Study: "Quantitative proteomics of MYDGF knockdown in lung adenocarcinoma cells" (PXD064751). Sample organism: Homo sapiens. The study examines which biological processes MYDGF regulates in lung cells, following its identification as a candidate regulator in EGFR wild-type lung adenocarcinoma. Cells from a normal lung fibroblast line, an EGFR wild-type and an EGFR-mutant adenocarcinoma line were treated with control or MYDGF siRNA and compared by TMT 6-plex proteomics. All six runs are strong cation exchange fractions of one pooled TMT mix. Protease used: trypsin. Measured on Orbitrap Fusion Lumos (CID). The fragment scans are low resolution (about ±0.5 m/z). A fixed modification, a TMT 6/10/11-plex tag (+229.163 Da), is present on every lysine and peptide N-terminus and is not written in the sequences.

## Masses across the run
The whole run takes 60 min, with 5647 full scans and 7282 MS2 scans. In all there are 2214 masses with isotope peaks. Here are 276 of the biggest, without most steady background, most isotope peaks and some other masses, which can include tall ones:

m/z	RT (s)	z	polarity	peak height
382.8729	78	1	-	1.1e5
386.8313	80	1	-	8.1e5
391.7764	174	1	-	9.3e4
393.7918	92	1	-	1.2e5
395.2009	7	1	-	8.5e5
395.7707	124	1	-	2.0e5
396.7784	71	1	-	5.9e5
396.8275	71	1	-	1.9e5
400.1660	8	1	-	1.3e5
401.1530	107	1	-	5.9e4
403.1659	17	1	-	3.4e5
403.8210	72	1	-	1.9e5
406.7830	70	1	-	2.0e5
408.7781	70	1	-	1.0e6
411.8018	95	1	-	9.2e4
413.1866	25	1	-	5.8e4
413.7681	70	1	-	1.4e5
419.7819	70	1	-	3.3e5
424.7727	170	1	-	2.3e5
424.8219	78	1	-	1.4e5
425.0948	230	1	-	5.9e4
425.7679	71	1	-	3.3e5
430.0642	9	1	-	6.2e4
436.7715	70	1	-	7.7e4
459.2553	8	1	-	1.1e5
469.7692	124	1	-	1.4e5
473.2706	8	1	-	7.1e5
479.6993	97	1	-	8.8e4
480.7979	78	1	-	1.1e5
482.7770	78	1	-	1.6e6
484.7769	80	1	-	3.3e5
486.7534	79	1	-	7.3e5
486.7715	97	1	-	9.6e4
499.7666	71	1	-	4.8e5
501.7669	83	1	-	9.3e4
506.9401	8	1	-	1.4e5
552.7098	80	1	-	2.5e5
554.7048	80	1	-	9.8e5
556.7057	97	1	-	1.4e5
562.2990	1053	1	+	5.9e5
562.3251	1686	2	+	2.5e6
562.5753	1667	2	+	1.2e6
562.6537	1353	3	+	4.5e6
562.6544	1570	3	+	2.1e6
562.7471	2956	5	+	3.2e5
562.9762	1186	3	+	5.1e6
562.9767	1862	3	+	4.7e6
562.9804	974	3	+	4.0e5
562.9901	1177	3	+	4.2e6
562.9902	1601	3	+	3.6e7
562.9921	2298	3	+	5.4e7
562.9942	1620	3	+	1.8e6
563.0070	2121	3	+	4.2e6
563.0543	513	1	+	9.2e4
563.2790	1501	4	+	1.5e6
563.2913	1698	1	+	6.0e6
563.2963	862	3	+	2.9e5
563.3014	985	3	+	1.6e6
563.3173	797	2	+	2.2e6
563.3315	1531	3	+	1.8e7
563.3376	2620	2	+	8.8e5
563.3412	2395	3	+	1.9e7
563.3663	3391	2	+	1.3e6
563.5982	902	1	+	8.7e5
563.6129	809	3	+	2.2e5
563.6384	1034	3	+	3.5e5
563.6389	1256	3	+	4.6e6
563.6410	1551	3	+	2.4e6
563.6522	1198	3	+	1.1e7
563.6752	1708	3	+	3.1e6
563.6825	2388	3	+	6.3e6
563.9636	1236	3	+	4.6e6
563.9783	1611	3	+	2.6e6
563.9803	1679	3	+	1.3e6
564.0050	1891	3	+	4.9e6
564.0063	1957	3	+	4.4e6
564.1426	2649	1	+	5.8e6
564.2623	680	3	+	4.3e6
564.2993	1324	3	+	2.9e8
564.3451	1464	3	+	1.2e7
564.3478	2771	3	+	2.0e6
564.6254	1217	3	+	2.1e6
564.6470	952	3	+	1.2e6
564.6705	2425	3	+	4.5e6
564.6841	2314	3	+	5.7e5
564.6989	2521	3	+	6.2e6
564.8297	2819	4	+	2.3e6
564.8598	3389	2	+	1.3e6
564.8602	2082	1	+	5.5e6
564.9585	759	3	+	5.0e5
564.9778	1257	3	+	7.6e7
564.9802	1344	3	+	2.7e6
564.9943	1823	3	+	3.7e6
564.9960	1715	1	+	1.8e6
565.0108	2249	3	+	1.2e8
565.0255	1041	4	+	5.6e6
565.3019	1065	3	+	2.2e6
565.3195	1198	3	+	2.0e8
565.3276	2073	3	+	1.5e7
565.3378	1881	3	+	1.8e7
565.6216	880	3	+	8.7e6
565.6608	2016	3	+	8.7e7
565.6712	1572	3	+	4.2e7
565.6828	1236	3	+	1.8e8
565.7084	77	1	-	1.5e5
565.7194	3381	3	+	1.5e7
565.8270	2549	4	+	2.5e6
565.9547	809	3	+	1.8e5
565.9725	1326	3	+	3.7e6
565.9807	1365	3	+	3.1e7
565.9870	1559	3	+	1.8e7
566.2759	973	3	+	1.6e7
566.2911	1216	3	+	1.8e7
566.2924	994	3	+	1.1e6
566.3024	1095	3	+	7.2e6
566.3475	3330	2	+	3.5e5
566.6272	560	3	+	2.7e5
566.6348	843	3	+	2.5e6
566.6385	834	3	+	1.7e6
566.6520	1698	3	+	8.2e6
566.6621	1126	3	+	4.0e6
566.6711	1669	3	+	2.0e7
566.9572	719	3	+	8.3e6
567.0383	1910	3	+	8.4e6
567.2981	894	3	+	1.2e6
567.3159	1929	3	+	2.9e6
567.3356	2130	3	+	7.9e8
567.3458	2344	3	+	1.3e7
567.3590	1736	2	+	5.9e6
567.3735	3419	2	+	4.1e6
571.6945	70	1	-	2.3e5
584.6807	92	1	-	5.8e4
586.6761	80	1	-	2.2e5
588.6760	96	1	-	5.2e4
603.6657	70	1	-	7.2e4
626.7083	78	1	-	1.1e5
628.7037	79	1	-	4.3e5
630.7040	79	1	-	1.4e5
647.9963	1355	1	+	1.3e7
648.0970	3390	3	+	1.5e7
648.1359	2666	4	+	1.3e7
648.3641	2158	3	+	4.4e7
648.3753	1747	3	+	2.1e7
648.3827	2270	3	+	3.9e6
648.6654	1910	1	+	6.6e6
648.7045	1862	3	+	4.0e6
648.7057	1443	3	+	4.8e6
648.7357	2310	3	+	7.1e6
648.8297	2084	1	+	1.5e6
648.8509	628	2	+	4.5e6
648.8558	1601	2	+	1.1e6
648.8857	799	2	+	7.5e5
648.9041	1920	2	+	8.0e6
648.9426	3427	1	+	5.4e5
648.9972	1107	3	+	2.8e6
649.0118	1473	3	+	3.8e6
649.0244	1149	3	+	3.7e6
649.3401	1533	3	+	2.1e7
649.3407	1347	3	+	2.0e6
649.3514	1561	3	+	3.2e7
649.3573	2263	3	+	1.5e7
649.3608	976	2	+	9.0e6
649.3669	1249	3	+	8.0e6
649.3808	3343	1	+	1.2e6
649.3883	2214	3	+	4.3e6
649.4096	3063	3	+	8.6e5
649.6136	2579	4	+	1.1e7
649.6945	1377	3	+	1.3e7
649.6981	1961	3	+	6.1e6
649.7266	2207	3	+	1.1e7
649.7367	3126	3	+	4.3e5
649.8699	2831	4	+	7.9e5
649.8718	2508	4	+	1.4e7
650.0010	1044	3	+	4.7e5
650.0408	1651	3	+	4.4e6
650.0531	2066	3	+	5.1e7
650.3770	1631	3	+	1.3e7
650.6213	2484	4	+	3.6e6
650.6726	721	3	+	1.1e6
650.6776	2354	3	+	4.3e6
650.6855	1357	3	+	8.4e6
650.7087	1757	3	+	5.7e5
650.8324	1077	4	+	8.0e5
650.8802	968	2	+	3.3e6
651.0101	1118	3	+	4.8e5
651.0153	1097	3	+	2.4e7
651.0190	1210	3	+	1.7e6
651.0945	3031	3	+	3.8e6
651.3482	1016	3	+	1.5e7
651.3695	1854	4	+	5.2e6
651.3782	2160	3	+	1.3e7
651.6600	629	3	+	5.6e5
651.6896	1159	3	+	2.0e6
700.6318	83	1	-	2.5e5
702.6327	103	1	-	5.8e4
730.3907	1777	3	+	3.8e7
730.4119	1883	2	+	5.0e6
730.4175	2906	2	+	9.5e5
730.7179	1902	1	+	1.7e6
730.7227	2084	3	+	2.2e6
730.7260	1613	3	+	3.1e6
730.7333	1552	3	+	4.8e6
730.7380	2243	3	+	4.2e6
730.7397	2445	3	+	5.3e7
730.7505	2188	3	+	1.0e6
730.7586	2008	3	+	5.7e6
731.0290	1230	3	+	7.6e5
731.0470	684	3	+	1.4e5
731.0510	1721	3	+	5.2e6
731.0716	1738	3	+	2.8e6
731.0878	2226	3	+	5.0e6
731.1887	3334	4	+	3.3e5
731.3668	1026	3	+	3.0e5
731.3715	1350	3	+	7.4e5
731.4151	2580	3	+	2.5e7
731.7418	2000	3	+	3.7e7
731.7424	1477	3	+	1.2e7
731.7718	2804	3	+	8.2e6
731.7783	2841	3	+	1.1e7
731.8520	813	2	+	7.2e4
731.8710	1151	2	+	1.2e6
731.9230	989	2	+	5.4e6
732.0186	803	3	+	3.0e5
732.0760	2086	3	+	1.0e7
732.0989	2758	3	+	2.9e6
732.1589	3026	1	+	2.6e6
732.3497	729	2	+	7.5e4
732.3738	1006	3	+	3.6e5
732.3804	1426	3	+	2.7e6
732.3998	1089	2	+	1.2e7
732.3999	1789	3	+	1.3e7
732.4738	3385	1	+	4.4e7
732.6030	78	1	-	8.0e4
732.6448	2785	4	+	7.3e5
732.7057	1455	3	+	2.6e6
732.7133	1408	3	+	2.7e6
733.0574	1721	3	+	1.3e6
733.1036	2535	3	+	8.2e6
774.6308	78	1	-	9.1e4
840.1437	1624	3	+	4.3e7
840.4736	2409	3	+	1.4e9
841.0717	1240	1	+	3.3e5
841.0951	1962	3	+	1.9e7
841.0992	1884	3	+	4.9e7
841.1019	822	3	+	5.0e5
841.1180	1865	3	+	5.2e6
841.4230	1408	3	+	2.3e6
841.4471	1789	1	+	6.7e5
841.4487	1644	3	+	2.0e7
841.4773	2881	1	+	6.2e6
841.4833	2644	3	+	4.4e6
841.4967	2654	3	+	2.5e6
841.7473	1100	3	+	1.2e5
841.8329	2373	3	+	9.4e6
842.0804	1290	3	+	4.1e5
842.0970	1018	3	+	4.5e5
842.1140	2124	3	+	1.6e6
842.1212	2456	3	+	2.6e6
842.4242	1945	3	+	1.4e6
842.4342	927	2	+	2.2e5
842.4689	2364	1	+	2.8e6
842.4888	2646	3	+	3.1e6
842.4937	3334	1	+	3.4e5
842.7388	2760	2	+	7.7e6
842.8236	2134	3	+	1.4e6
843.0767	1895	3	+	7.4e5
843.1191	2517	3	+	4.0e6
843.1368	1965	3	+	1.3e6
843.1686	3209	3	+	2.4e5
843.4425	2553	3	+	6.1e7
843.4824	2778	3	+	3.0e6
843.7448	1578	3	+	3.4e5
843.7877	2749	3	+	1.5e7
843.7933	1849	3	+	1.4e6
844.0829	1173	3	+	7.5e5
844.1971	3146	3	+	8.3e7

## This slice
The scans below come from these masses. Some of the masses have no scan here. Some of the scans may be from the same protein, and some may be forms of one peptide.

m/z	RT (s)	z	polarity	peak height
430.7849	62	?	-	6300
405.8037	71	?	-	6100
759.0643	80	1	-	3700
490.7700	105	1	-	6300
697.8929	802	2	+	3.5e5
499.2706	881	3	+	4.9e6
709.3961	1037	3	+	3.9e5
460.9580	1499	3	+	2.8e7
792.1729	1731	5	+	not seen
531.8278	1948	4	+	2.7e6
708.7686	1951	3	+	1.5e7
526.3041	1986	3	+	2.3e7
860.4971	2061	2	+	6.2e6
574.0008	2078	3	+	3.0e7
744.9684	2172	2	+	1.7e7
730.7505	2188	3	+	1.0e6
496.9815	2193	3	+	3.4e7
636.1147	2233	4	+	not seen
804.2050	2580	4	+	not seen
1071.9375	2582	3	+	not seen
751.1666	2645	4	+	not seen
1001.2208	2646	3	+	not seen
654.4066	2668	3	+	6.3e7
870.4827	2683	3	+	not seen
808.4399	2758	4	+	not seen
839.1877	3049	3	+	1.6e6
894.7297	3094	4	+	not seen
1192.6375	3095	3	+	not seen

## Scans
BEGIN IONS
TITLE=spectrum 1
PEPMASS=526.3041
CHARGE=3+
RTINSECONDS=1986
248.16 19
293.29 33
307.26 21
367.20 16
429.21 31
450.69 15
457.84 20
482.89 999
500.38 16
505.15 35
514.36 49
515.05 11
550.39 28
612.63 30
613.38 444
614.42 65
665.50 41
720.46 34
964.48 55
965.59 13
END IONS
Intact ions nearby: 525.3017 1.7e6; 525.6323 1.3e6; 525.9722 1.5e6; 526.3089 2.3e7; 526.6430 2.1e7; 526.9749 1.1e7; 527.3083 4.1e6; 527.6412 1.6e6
Top hit: HFVPM(ox)GLYIVR
Confidence: almost certain
Fragment annotation:
- 307.26: b(3)(2+)
- 367.20: b(1)
- 429.21: b(5)(2+)
- 457.84: b(6)(2+)
- 482.89: y(8)(2+)
- 550.39: y(4)
- 613.38: b(3)
- 614.42: b(3) M+1
- 720.46: y(6)
- 964.48: y(8)
- 965.59: y(8) M+1

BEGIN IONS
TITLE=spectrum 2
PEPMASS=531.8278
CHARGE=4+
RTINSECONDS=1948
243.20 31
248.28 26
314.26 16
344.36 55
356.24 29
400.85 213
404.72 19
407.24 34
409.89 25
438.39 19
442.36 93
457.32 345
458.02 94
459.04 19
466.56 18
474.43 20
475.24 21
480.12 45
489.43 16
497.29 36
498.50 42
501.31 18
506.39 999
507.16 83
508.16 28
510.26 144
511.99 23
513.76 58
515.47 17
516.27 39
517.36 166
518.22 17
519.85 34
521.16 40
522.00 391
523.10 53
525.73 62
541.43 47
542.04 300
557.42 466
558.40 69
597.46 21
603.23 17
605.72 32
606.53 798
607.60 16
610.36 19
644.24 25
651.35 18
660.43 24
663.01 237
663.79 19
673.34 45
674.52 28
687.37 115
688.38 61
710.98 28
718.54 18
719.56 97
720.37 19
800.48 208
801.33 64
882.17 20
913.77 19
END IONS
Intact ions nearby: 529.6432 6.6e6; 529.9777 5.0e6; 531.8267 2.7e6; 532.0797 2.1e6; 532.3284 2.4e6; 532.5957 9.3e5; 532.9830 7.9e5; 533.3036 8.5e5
Top hit: TQVELLEAPTPALKR
Confidence: almost certain
Fragment annotation:
- 400.85: b(5)(2+)
- 442.36: y(10)(3+) or b(2)-NH3
- 457.32: b(6)(2+)
- 458.02: y(6)(2+)
- 506.39: y(7)(2+)
- 517.36: y(12)-H2O(3+) or y(12)-NH3(3+)
- 522.00: b(7)(2+)
- 542.04: y(8)(2+)
- 557.42: b(8)(2+)
- 606.53: y(9)(2+)
- 663.01: y(10)(2+)
- 687.37: b(4)
- 688.38: b(4) M+1
- 719.56: y(11)(2+)
- 800.48: b(5)
- 801.33: b(5) M+1

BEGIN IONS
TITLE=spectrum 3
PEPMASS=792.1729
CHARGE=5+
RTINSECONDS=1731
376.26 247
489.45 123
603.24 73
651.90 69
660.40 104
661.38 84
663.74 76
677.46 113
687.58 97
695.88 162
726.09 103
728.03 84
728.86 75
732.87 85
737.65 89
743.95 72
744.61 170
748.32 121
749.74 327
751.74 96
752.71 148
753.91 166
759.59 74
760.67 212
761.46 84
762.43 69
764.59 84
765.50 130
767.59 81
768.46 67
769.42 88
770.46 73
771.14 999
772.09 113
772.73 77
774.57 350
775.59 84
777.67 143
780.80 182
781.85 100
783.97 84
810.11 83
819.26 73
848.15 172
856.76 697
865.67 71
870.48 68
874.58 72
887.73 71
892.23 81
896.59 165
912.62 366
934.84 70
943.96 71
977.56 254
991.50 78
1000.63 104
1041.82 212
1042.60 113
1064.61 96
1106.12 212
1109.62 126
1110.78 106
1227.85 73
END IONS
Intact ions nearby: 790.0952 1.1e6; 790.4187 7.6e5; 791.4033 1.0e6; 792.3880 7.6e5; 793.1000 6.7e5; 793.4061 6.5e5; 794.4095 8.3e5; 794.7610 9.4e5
Top hit: KFVEEEDDDEEEEEENLDDQDEQGNLK
Confidence: highly likely
Fragment annotation:
- 376.26: y(1)
- 489.45: y(2)
- 603.24: y(3)
- 660.40: y(4)
- 695.88: y(10)(2+)
- 726.09: b(8)(2+)
- 774.57: b(9)-H2O(2+)
- 848.15: b(10)(2+)
- 912.62: b(11)(2+)
- 1041.82: b(13)(2+)
- 1106.12: b(14)(2+)
- 1227.85: b(16)(2+)

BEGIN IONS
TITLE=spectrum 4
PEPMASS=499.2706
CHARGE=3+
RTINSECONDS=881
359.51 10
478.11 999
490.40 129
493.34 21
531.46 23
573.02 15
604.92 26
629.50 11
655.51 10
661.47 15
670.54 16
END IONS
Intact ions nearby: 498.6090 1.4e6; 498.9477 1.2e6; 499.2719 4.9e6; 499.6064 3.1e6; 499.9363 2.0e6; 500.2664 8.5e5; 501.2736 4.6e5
Top hit: TRANPYEM(ox)IR
Confidence: highly likely
Fragment annotation:
- 493.34: prec-H2O(3+)
- 531.46: b(7)(2+)
- 604.92: b(8)(2+)

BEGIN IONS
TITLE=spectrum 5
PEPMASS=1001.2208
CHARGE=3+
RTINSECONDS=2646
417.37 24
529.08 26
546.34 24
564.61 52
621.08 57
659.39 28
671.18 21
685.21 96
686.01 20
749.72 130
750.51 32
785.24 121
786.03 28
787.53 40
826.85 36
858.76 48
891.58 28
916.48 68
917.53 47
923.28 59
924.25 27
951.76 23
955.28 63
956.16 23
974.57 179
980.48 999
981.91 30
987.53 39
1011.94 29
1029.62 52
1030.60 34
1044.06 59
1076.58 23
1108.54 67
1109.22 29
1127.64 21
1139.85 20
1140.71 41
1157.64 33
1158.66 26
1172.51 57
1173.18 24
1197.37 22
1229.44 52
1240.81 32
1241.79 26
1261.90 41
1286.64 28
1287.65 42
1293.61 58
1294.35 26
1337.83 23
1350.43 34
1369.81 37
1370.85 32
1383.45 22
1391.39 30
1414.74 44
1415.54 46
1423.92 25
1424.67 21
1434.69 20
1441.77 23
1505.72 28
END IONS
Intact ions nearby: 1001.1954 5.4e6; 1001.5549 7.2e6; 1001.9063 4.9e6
Top hit: VLKEQALQEAM(ox)EQLEQLELER
Confidence: almost certain
Fragment annotation:
- 417.37: y(3)
- 546.34: y(4)
- 659.39: y(5)
- 685.21: b(8)(2+)
- 749.72: b(9)(2+)
- 785.24: b(10)(2+)
- 787.53: y(6)
- 858.76: b(11)(2+)
- 916.48: y(7)
- 917.53: y(7) M+1
- 923.28: b(12)(2+)
- 1029.62: y(8)
- 1030.60: y(8) M+1
- 1127.64: b(6)
- 1157.64: y(9)
- 1158.66: y(9) M+1
- 1240.81: b(7)
- 1241.79: b(7) M+1
- 1286.64: y(10)

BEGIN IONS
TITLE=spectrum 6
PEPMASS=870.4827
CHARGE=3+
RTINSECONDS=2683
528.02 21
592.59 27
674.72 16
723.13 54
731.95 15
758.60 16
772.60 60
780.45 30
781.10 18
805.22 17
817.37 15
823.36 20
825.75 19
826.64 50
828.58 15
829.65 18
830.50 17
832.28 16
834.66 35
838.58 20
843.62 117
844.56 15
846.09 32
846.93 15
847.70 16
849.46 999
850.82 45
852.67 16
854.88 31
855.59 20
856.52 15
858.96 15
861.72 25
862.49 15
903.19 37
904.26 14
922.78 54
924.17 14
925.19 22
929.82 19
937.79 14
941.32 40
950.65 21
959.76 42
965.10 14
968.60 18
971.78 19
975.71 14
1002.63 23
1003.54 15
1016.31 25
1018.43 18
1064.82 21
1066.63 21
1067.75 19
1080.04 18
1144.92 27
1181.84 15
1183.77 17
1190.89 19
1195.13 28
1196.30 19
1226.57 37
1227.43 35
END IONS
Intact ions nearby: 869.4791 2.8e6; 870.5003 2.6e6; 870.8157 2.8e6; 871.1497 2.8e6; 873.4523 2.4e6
Top hit: AGKIPEEFNVFNLIQEM(ox)R
Confidence: highly likely
Fragment annotation:
- 528.02: b(6)(2+)
- 592.59: b(7)(2+)
- 723.13: b(9)(2+)
- 772.60: b(10)(2+)
- 846.09: b(11)(2+)
- 903.19: b(12)(2+)
- 959.76: b(13)(2+)
- 1016.31: b(14)(2+)
- 1066.63: y(8)
- 1144.92: b(16)(2+)

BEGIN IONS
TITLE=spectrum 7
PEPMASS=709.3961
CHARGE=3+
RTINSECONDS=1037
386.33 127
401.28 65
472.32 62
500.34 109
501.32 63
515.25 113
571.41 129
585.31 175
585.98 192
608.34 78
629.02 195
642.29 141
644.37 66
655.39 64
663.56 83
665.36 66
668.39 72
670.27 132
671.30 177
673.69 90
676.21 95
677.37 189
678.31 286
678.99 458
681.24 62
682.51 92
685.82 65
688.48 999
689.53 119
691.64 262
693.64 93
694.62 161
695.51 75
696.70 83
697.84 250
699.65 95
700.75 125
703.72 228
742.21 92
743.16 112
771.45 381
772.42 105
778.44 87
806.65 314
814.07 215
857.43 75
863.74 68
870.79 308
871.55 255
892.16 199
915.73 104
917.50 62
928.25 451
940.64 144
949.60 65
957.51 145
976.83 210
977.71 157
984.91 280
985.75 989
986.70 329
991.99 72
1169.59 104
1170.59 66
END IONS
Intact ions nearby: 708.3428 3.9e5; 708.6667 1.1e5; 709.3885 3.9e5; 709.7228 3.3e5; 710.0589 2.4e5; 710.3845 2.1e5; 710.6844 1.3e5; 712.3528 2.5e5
Top hit: NGVAAEVSPAKEENPR
Confidence: almost certain
Fragment annotation:
- 386.33: y(3)
- 401.28: b(2)
- 472.32: a(3)
- 500.34: b(3)
- 515.25: y(4)
- 571.41: b(4)
- 585.31: y(8)(2+)
- 629.02: y(9)(2+)
- 642.29: b(5)
- 644.37: y(5)
- 678.31: y(10)(2+)
- 703.72: prec-H2O(3+)
- 742.21: b(11)(2+)
- 743.16: y(11)(2+)
- 771.45: b(6)
- 772.42: b(6) M+1
- 778.44: y(12)(2+)
- 806.65: b(12)(2+)
- 814.07: y(13)(2+)
- 863.74: y(14)(2+)
- 870.79: b(13)(2+) or b(7)
- 892.16: y(15)(2+)
- 928.25: b(14)(2+)
- 957.51: b(8)
- 976.83: b(15)(2+)
- 1169.59: y(8)
- 1170.59: y(8) M+1

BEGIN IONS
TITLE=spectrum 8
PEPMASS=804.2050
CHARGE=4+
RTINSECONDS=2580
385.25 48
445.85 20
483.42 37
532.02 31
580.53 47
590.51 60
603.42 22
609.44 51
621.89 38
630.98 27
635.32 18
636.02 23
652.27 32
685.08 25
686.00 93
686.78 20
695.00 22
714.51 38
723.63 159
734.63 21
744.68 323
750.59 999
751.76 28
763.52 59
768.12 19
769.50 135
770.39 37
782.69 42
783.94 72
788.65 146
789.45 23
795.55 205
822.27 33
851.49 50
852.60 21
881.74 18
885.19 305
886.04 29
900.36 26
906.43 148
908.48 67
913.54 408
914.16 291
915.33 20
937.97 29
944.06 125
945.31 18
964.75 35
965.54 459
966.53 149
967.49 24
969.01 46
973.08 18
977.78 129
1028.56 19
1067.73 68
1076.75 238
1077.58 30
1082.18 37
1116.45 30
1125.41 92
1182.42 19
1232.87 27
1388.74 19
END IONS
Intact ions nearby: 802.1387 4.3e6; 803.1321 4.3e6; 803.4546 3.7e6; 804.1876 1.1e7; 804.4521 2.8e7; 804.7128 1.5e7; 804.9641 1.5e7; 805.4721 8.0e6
Top hit: IM(ox)LFTGGPPTQGPGM(ox)VVGDELKIPIR
Confidence: almost certain
Fragment annotation:
- 385.25: y(3)
- 603.42: b(3)
- 686.00: y(17)(3+)
- 723.63: b(12)(2+)
- 734.63: y(11)(2+)
- 744.68: y(19)-H2O(3+)
- 750.59: y(19)(3+) or b(4)
- 769.50: y(20)(3+)
- 788.65: y(21)(3+)
- 851.49: b(5)
- 852.60: b(5) M+1
- 885.19: y(14)(2+)
- 908.48: b(6)
- 913.54: y(15)(2+)
- 965.54: b(7)
- 966.53: b(7) M+1
- 977.78: y(16)(2+)
- 1076.75: y(18)(2+)
- 1125.41: y(19)(2+)
- 1232.87: y(22)(2+)
- 1388.74: b(11)

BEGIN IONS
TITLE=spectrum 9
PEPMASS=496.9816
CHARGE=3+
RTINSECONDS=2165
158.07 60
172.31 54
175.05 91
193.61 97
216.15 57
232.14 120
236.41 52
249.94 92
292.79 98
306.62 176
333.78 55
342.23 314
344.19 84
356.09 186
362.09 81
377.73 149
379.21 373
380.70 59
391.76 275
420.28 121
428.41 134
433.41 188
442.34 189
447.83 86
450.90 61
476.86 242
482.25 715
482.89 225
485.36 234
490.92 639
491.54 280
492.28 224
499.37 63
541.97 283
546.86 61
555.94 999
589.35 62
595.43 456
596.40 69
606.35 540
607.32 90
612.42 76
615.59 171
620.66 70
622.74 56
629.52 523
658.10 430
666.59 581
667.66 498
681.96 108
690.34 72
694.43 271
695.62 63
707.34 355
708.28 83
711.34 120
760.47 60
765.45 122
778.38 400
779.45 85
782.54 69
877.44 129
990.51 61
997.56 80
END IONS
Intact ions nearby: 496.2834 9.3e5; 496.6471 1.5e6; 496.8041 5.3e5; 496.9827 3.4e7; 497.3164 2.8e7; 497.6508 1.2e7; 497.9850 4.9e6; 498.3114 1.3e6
Top hit: RILVATNLFGR
Confidence: almost certain
Fragment annotation:
- 158.07: y(1)-NH3
- 175.05: y(1)
- 193.61: b(1)(2+)
- 232.14: y(2)
- 306.62: b(3)(2+)
- 379.21: y(3)
- 380.70: y(7)-H2O(2+)
- 391.76: b(5)(2+)
- 433.41: b(6)-H2O(2+)
- 442.34: b(6)(2+)
- 490.92: prec-H2O(3+)
- 492.28: y(4)
- 499.37: b(2)
- 546.86: b(8)-H2O(2+)
- 555.94: b(8)(2+)
- 589.35: y(5)-NH3
- 595.43: b(3)-NH3
- 596.40: b(3)-NH3 M+1
- 606.35: y(5)
- 607.32: y(5) M+1
- 612.42: b(3)
- 629.52: b(9)(2+)
- 658.10: b(10)(2+)
- 690.34: y(6)-NH3
- 694.43: b(4)-NH3
- 695.62: b(4)-NH3 M+1
- 707.34: y(6)
- 708.28: y(6) M+1
- 760.47: y(7)-H2O
- 778.38: y(7)
- 779.45: y(7) M+1
- 782.54: b(5)
- 877.44: y(8)
- 990.51: y(9)
- 997.56: b(7)

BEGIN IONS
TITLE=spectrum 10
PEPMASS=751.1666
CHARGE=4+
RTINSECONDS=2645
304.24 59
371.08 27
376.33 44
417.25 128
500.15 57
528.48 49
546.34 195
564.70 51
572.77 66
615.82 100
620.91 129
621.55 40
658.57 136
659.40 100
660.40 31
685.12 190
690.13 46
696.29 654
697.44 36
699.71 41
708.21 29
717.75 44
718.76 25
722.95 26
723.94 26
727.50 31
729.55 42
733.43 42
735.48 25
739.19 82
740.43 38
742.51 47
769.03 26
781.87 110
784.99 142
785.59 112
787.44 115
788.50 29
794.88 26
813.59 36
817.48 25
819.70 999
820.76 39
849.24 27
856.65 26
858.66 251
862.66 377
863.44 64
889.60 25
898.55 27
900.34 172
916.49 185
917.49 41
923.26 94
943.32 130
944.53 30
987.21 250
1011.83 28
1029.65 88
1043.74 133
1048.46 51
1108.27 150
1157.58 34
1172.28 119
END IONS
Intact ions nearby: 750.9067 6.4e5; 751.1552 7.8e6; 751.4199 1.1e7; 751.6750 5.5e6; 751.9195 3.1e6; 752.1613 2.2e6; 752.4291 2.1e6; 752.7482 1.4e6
The same neutral mass as scan 5, at another charge and at about the same time. The peaks in common include that scan's b(12)(2+), y(3), y(4), y(5), y(6), y(7), y(8) and y(9).
Top hit: VLKEQALQEAM(ox)EQLEQLELER
Confidence: almost certain
Fragment annotation:
- 304.24: y(2)
- 417.25: y(3)
- 546.34: y(4)
- 620.91: b(7)(2+)
- 659.40: y(5)
- 660.40: y(5) M+1
- 685.12: b(8)(2+)
- 784.99: b(10)(2+)
- 787.44: y(6)
- 788.50: y(6) M+1
- 817.48: y(13)(2+)
- 858.66: b(11)(2+)
- 898.55: y(7)-H2O
- 916.49: y(7)
- 917.49: y(7) M+1
- 923.26: b(12)(2+)
- 987.21: b(13)(2+)
- 1029.65: y(8)
- 1043.74: b(14)(2+)
- 1108.27: b(15)(2+)
- 1157.58: y(9)
- 1172.28: b(16)(2+)

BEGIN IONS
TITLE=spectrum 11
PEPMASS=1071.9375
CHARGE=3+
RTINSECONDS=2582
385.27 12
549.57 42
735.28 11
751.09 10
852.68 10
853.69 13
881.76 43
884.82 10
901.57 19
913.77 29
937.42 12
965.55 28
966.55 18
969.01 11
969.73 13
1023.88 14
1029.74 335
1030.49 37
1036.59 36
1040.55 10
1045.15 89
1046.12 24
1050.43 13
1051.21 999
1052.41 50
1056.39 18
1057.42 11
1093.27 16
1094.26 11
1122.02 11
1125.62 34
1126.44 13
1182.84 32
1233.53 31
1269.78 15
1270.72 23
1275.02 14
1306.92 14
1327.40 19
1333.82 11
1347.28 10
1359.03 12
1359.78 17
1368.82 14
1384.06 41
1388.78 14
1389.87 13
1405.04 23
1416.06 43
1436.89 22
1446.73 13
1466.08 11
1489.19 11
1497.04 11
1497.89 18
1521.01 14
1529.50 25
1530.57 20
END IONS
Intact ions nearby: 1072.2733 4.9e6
Same neutral mass as scan 8, at another charge and at about the same time. Shared peaks include that scan's b(7), y(15)(2+) and y(19)(2+).
Top hit: IM(ox)LFTGGPPTQGPGM(ox)VVGDELKIPIR
Confidence: highly likely
Fragment annotation:
- 549.57: y(7)(2+)
- 913.77: y(15)(2+)
- 965.55: b(7)
- 966.55: b(7) M+1
- 1125.62: y(19)(2+)

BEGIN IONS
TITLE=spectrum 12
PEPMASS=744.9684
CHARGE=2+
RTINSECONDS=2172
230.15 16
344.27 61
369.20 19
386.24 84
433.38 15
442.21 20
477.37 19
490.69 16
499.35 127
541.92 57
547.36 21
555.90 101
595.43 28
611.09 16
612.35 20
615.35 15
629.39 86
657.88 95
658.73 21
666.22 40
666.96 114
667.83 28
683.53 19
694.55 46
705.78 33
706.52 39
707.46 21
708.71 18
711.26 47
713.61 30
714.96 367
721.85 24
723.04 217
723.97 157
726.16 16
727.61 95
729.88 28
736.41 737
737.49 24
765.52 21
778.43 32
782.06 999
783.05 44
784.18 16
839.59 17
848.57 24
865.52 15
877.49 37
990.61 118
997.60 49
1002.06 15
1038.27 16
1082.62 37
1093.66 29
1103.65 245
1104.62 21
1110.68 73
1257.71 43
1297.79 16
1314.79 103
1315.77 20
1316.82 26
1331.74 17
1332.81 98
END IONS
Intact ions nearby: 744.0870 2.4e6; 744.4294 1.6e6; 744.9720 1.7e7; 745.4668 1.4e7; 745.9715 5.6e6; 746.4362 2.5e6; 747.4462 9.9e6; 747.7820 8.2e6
Same neutral mass as scan 9, at another charge and at about the same time. Shared peaks include scan 9's b(2), b(7), b(8)(2+), b(9)(2+), b(10)(2+), y(7), y(8) and y(9).
Top hit: RILVATNLFGR
Confidence: almost certain
Fragment annotation:
- 386.24: b(1)
- 499.35: b(2)
- 555.90: b(8)(2+)
- 595.43: b(3)-NH3
- 629.39: b(9)(2+)
- 657.88: b(10)(2+)
- 694.55: b(4)-NH3
- 736.41: prec-H2O(2+)
- 765.52: b(5)-NH3
- 778.43: y(7)
- 865.52: b(6)-H2O
- 877.49: y(8)
- 990.61: y(9)
- 997.60: b(7)
- 1082.62: a(8)
- 1093.66: b(8)-NH3
- 1103.65: y(10)
- 1104.62: y(10) M+1
- 1110.68: b(8)
- 1257.71: b(9)
- 1297.79: b(10)-NH3
- 1314.79: b(10)
- 1315.77: b(10) M+1

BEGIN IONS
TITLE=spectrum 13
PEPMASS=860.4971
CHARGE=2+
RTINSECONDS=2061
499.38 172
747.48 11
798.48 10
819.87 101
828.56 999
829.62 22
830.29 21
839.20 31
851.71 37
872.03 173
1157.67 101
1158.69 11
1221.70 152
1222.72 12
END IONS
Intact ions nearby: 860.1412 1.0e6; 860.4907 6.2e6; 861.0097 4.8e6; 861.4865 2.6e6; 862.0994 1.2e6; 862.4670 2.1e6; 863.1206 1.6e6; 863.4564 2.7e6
Top hit: RLLYM(ox)AIDGVAPR
Confidence: highly likely
Fragment annotation:
- 499.38: b(2) or y(5)
- 798.48: y(8)
- 851.71: prec-H2O(2+)
- 1221.70: y(11) or b(8)

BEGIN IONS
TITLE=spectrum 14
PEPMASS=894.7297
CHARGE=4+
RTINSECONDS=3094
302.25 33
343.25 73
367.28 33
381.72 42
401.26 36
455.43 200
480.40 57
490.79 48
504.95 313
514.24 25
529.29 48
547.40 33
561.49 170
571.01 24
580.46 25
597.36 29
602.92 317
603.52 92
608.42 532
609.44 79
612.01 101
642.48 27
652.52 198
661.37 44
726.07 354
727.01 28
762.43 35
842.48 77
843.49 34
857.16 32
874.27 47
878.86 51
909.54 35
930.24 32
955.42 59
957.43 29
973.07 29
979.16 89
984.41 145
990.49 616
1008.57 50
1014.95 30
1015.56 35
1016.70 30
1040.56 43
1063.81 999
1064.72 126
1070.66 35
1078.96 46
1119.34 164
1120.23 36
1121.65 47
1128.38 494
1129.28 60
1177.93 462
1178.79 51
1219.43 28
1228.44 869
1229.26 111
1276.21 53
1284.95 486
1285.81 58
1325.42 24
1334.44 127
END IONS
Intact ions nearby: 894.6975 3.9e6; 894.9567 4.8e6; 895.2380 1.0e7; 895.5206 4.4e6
Top hit: HLQPGM(ox)VLTVEPGIYFIDHLLDEALADPAR
Confidence: almost certain
Fragment annotation:
- 343.25: y(3)
- 367.28: b(1)
- 381.72: b(5)(2+)
- 455.43: b(6)(2+)
- 480.40: b(2)
- 504.95: b(7)(2+)
- 529.29: y(5)
- 561.49: b(8)(2+)
- 580.46: a(3)
- 608.42: b(3)
- 609.44: b(3) M+1
- 612.01: b(9)(2+)
- 642.48: y(6)
- 726.07: b(11)(2+)
- 762.43: b(5)
- 842.48: y(8)
- 843.49: y(8) M+1
- 909.54: b(6)
- 930.24: y(16)(2+)
- 957.43: y(9)
- 979.16: b(24)(3+)
- 984.41: y(27)-H2O(3+)
- 990.49: y(27)(3+) or b(7)-H2O
- 1008.57: b(7)
- 1063.81: y(19)(2+)
- 1070.66: y(10)
- 1119.34: y(20)-H2O(2+)
- 1121.65: b(8)
- 1128.38: y(20)(2+)
- 1177.93: y(21)(2+)
- 1228.44: y(22)(2+)
- 1284.95: y(23)(2+)
- 1334.44: y(24)(2+)

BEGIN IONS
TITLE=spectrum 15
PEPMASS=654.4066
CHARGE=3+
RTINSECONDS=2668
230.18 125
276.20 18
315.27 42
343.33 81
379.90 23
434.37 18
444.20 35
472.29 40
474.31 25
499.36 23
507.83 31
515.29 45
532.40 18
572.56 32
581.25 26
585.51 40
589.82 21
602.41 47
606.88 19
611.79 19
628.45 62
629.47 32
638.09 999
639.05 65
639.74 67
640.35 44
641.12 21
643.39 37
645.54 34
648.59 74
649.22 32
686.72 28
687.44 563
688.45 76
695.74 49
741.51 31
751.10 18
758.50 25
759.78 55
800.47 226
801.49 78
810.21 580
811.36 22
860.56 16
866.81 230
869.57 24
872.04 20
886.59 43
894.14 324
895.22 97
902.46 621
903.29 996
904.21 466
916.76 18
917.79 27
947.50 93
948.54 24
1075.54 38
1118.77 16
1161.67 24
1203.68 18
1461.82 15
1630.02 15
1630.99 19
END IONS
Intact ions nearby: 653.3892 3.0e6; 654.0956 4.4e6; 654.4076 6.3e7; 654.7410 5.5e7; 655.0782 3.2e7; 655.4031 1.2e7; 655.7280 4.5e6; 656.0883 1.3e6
Top hit: ITQDIFQQLLKR
Confidence: almost certain
Fragment annotation:
- 315.27: a(1)
- 343.33: b(1)
- 379.90: y(4)(2+)
- 444.20: b(2)
- 474.31: b(6)(2+)
- 507.83: y(6)(2+)
- 515.29: y(2)-NH3
- 532.40: y(2)
- 581.25: y(7)(2+)
- 602.41: b(8)(2+)
- 628.45: y(3)-NH3
- 629.47: y(3)-NH3 M+1
- 638.09: y(8)(2+)
- 645.54: y(3)
- 648.59: prec-H2O(3+)
- 687.44: b(4)
- 688.45: b(4) M+1
- 741.51: y(4)-NH3
- 758.50: y(4)
- 800.47: b(5)
- 801.49: b(5) M+1
- 810.21: y(11)(2+)
- 869.57: y(5)-NH3
- 886.59: y(5)
- 894.14: b(11)(2+)
- 947.50: b(6)
- 948.54: b(6) M+1
- 1075.54: b(7)
- 1161.67: y(7)
- 1203.68: b(8)

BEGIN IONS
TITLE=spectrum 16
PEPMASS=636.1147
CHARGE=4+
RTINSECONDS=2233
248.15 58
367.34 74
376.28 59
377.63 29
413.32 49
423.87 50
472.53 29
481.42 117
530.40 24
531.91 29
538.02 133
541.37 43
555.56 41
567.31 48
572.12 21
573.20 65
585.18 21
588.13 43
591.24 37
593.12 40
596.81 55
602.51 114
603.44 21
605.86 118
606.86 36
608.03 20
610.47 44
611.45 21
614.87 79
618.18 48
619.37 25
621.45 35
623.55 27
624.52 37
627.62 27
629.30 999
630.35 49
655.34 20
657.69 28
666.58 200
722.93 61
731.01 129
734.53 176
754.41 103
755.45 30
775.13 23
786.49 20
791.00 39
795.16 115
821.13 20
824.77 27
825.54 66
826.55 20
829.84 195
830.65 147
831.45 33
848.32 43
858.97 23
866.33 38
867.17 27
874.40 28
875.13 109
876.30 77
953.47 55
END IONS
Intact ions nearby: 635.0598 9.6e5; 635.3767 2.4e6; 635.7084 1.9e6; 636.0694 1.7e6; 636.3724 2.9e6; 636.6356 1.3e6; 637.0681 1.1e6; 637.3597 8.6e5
Top hit: FDYVAQQEQELDIKK
Confidence: almost certain
Fragment annotation:
- 376.28: y(1)
- 481.42: y(4)(2+)
- 538.02: y(5)(2+)
- 602.51: y(6)(2+)
- 605.86: b(8)(2+)
- 655.34: b(3)
- 666.58: y(7)(2+)
- 731.01: y(8)(2+)
- 734.53: b(10)(2+)
- 754.41: b(4)
- 755.45: b(4) M+1
- 795.16: y(9)(2+)
- 825.54: b(5)
- 826.55: b(5) M+1
- 953.47: b(6)

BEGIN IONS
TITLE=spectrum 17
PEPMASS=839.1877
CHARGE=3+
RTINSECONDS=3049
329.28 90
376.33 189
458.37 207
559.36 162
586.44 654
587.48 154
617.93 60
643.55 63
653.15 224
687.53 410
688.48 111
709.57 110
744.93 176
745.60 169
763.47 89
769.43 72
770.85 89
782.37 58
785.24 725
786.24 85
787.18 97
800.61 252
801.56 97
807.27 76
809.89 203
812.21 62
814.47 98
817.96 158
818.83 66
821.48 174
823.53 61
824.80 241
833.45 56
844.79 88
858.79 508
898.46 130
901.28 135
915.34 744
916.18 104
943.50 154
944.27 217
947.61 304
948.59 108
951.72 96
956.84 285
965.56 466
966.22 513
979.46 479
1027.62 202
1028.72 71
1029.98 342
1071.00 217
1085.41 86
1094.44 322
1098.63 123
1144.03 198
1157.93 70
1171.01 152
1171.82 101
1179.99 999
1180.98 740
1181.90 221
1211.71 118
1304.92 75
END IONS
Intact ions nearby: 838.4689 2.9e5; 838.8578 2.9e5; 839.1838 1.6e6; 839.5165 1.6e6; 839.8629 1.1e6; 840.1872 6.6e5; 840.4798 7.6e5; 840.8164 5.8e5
Top hit: VETPLEEAIKFLTPLK
Confidence: almost certain
Fragment annotation:
- 329.28: b(1)
- 376.33: y(1)
- 458.37: b(2)
- 559.36: b(3)
- 586.44: y(3)
- 587.48: y(3) M+1
- 653.15: y(7)(2+) or y(13)(3+)
- 687.53: y(4)
- 688.48: y(4) M+1
- 709.57: y(8)(2+)
- 744.93: y(9)(2+)
- 769.43: b(5)
- 785.24: b(10)(2+)
- 800.61: y(5)
- 801.56: y(5) M+1
- 809.89: y(10)(2+)
- 833.45: prec-H2O(3+)
- 858.79: b(11)(2+)
- 898.46: b(6)
- 915.34: b(12)(2+)
- 947.61: y(6)
- 948.59: y(6) M+1
- 956.84: b(13)-H2O(2+)
- 965.56: b(13)(2+)
- 979.46: y(13)(2+)
- 1027.62: b(7)
- 1028.72: b(7) M+1
- 1029.98: y(14)(2+)
- 1071.00: b(15)(2+)
- 1094.44: y(15)(2+)
- 1098.63: b(8)
- 1211.71: b(9)
- 1304.92: y(7)

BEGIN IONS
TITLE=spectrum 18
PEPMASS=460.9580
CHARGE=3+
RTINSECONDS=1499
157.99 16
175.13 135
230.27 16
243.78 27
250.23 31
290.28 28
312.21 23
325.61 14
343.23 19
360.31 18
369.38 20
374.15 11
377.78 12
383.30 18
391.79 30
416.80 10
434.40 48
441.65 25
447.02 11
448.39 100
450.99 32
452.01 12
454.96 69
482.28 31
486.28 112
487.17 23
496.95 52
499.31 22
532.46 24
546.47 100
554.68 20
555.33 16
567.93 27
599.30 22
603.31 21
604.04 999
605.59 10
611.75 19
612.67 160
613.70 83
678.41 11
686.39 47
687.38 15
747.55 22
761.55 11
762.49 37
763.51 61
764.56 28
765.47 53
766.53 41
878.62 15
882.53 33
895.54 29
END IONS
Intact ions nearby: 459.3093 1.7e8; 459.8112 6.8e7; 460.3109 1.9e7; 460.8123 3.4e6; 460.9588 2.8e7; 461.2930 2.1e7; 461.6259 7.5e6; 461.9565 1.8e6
Top hit: IRPVSLPVDR
Confidence: almost certain
Fragment annotation:
- 175.13: y(1)
- 243.78: y(4)(2+)
- 250.23: b(2)(2+)
- 290.28: y(2)
- 391.79: b(5)(2+)
- 448.39: b(6)(2+)
- 482.28: b(2)-NH3
- 486.28: y(4)
- 487.17: y(4) M+1
- 496.95: b(7)(2+)
- 499.31: b(2)
- 546.47: b(8)(2+)
- 599.30: y(5)
- 604.04: b(9)(2+)
- 686.39: y(6)
- 687.38: y(6) M+1
- 765.47: b(5)-NH3
- 882.53: y(8)
- 895.54: b(6)

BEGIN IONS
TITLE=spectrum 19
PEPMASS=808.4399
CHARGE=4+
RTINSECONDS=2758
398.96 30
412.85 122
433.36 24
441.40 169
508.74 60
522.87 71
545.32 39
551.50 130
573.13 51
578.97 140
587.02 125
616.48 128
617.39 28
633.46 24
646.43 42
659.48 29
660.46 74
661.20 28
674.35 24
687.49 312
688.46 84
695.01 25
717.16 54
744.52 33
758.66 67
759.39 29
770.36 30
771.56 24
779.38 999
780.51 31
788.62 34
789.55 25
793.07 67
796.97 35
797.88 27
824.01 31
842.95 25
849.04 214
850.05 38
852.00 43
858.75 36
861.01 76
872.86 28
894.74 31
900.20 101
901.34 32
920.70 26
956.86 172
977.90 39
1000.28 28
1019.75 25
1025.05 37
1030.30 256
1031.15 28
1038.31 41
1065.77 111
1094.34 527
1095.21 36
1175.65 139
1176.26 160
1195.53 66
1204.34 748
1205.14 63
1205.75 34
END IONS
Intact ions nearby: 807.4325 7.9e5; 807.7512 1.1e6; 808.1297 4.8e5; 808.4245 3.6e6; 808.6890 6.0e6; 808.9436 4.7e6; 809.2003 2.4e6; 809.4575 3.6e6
Top hit: APFAAHGYGAFLTLSILDRYYTPTISR
Confidence: almost certain
Fragment annotation:
- 412.85: b(6)(2+)
- 441.40: b(7)(2+)
- 545.32: b(3)
- 551.50: b(9)(2+)
- 578.97: y(9)(2+)
- 587.02: b(10)(2+)
- 616.48: b(4)
- 617.39: b(4) M+1
- 674.35: y(6)
- 687.49: b(5)
- 688.46: b(5) M+1
- 824.01: b(14)(2+)
- 849.04: y(22)(3+)
- 900.20: y(15)(2+)
- 956.86: y(16)(2+)
- 1030.30: y(17)(2+)
- 1065.77: y(18)(2+)
- 1094.34: y(19)(2+)
- 1175.65: y(20)(2+)
- 1204.34: y(21)(2+)

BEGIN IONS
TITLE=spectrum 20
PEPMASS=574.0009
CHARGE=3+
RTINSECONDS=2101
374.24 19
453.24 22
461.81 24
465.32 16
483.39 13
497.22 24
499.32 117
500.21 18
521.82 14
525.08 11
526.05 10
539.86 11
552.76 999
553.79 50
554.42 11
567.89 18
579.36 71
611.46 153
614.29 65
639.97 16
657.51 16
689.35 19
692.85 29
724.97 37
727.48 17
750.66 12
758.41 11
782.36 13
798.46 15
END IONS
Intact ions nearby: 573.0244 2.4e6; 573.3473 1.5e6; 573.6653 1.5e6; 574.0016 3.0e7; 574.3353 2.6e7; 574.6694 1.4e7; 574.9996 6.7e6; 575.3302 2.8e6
Top hit: RLLYM(ox)AIDGVAPR
Confidence: almost certain
Fragment annotation:
- 461.81: b(5)(2+)
- 497.22: b(6)(2+)
- 499.32: y(5) or b(2)
- 611.46: y(11)(2+) or b(8)(2+)
- 614.29: y(6)
- 724.97: b(11)(2+)

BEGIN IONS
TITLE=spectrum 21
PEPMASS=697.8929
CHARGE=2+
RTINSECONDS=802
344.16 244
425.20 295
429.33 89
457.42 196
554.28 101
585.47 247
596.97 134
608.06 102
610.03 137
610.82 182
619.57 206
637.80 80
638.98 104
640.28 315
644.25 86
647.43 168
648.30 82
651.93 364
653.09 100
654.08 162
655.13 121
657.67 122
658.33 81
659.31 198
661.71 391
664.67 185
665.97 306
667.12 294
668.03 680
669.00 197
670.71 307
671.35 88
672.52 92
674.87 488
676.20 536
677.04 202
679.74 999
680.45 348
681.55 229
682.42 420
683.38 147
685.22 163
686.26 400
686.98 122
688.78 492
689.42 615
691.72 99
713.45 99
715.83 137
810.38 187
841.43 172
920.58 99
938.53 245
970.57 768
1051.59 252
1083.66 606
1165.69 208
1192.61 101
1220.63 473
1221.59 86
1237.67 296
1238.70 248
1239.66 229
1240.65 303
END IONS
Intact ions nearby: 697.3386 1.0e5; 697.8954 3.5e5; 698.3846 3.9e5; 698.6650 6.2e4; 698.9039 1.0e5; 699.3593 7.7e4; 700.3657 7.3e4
Top hit: NLQQQELHR
Confidence: almost certain
Fragment annotation:
- 344.16: b(1)
- 425.20: y(3)
- 429.33: a(2)
- 457.42: b(2)
- 554.28: y(4)
- 585.47: b(3)
- 682.42: y(5)
- 683.38: y(5) M+1
- 688.78: prec-H2O(2+)
- 713.45: b(4)
- 810.38: y(6)
- 841.43: b(5)
- 938.53: y(7)
- 970.57: b(6)
- 1051.59: y(8)
- 1083.66: b(7)
- 1220.63: b(8)
- 1221.59: b(8) M+1

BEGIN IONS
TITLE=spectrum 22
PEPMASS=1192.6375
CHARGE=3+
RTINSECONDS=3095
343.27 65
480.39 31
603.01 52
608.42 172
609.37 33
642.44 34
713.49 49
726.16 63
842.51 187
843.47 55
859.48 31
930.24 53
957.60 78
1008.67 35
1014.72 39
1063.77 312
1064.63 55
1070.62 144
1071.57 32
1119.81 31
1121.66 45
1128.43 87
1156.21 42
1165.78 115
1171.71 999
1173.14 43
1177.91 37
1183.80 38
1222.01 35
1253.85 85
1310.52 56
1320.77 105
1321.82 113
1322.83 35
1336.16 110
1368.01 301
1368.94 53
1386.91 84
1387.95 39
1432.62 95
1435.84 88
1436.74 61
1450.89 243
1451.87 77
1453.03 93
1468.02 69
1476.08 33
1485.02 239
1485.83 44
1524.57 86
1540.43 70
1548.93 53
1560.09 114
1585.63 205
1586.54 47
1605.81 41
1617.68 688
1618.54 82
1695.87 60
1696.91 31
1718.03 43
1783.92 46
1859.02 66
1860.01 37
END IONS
Same neutral mass as scan 14, in a different charge state and at about the same time. The peaks in common include that scan's y(6), y(8), y(9), y(10), y(16)(2+), y(19)(2+), y(20)(2+) and y(21)(2+).
Top hit: HLQPGM(ox)VLTVEPGIYFIDHLLDEALADPAR
Confidence: almost certain
Fragment annotation:
- 343.27: y(3)
- 480.39: b(2)
- 608.42: b(3)
- 609.37: b(3) M+1
- 642.44: y(6)
- 713.49: y(7)
- 726.16: b(11)(2+)
- 842.51: y(8)
- 843.47: y(8) M+1
- 859.48: b(14)(2+)
- 930.24: y(16)(2+)
- 957.60: y(9)
- 1008.67: b(7)
- 1014.72: b(16)(2+)
- 1063.77: y(19)(2+)
- 1070.62: y(10)
- 1071.57: y(10) M+1
- 1121.66: b(8)
- 1128.43: y(20)(2+)
- 1165.78: y(11)-H2O
- 1177.91: y(21)(2+)
- 1183.80: y(11)
- 1253.85: b(20)(2+)
- 1310.52: b(21)(2+)
- 1320.77: y(12)
- 1321.82: b(10)
- 1322.83: b(10) M+1
- 1368.01: b(22)(2+)
- 1432.62: b(23)(2+)
- 1435.84: y(13)
- 1436.74: y(13) M+1
- 1450.89: b(11)
- 1451.87: b(11) M+1
- 1468.02: b(24)(2+)
- 1485.02: y(27)(2+)
- 1524.57: b(25)(2+)
- 1560.09: b(26)(2+)
- 1617.68: b(27)(2+)
- 1695.87: y(15)
- 1696.91: y(15) M+1
- 1718.03: b(14)
- 1859.02: y(16)
- 1860.01: y(16) M+1

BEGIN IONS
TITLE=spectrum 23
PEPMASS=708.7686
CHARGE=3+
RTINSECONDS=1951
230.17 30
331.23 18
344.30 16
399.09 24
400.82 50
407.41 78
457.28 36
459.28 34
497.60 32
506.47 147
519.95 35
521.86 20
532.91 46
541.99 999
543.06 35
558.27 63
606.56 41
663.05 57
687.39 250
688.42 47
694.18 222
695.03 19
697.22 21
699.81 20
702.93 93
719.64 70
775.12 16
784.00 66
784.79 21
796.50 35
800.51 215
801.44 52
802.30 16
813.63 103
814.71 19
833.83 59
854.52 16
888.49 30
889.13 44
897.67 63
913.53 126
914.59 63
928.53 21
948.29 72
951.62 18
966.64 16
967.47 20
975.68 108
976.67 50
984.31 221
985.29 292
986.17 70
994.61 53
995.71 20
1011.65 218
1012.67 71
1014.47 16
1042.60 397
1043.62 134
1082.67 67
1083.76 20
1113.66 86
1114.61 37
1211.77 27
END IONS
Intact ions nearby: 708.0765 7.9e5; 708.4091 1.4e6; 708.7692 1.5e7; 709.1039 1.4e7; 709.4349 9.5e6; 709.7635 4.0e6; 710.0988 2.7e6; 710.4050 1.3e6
Same neutral mass as scan 2, in a different charge state and at about the same time. Recurring here: that scan's b(4), b(5), b(7)(2+), y(7)(2+), y(8)(2+), y(9)(2+), y(10)(2+) and y(11)(2+).
Top hit: TQVELLEAPTPALKR
Confidence: almost certain
Fragment annotation:
- 331.23: b(1)
- 407.41: y(5)(2+)
- 459.28: b(2)
- 506.47: y(7)(2+)
- 521.86: b(7)(2+)
- 532.91: y(8)-H2O(2+)
- 541.99: y(8)(2+)
- 558.27: b(3)
- 606.56: y(9)(2+)
- 663.05: y(10)(2+)
- 687.39: b(4)
- 688.42: b(4) M+1
- 702.93: prec-H2O(3+)
- 719.64: y(11)(2+)
- 784.00: y(12)(2+)
- 796.50: y(5)-NH3
- 800.51: b(5)
- 801.44: b(5) M+1
- 813.63: y(5)
- 814.71: y(5) M+1
- 888.49: y(14)-H2O(2+)
- 913.53: b(6)
- 975.68: b(14)(2+)
- 994.61: y(7)-NH3
- 995.71: y(7)-NH3 M+1
- 1011.65: y(7)
- 1012.67: y(7) M+1
- 1042.60: b(7)
- 1043.62: b(7) M+1
- 1082.67: y(8)
- 1083.76: y(8) M+1
- 1113.66: b(8)
- 1114.61: b(8) M+1
- 1211.77: y(9)

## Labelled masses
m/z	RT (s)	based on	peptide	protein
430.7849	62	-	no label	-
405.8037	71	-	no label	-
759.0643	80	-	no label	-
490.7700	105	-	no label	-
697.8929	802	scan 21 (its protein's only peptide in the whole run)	NLQQQELHR	SMG6 (rests on one peptide)
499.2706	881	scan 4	TRANPYEM(ox)IR	CMTR1
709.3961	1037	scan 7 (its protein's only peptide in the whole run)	NGVAAEVSPAKEENPR	HIRIP3 (rests on one peptide)
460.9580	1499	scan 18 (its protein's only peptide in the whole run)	IRPVSLPVDR	ARHGAP29 (rests on one peptide)
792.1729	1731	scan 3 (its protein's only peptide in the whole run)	KFVEEEDDDEEEEEENLDDQDEQGNLK	SUPT6H (rests on one peptide)
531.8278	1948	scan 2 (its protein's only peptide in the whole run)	TQVELLEAPTPALKR	GYS1 (rests on one peptide)
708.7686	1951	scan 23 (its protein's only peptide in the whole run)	TQVELLEAPTPALKR	GYS1 (rests on one peptide)
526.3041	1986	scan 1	HFVPM(ox)GLYIVR	CMTR1
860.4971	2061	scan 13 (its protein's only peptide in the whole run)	RLLYM(ox)AIDGVAPR	XRN2 (rests on one peptide)
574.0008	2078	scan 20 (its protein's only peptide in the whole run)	RLLYM(ox)AIDGVAPR	XRN2 (rests on one peptide)
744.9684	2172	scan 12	RILVATNLFGR	DDX39B (or a close relative)
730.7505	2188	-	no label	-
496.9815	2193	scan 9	RILVATNLFGR	DDX39B (or a close relative)
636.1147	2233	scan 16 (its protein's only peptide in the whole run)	FDYVAQQEQELDIKK	NCK1 (rests on one peptide)
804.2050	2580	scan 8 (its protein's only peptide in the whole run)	IM(ox)LFTGGPPTQGPGM(ox)VVGDELKIPIR	SEC23B (rests on one peptide)
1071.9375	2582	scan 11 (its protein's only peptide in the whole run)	IM(ox)LFTGGPPTQGPGM(ox)VVGDELKIPIR	SEC23B (rests on one peptide)
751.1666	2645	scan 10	VLKEQALQEAM(ox)EQLEQLELER	SWAP70
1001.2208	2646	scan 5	VLKEQALQEAM(ox)EQLEQLELER	SWAP70
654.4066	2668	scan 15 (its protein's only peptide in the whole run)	ITQDIFQQLLKR	MARS1 (rests on one peptide)
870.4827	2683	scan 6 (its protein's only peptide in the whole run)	AGKIPEEFNVFNLIQEM(ox)R	PTPN12 (rests on one peptide)
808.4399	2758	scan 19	APFAAHGYGAFLTLSILDRYYTPTISR	PSMB2
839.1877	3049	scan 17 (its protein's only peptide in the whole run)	VETPLEEAIKFLTPLK	NAA15 (rests on one peptide)
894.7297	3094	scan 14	HLQPGM(ox)VLTVEPGIYFIDHLLDEALADPAR	PEPD
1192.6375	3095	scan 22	HLQPGM(ox)VLTVEPGIYFIDHLLDEALADPAR	PEPD

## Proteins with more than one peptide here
- Scans 1 and 4: 2 peptides of Cap-specific mRNA (nucleoside-2'-O-)-methyltransferase 1 (CMTR1, Q8N1G2). These scans cover residues 219-228 and 742-752 of its 835 residues.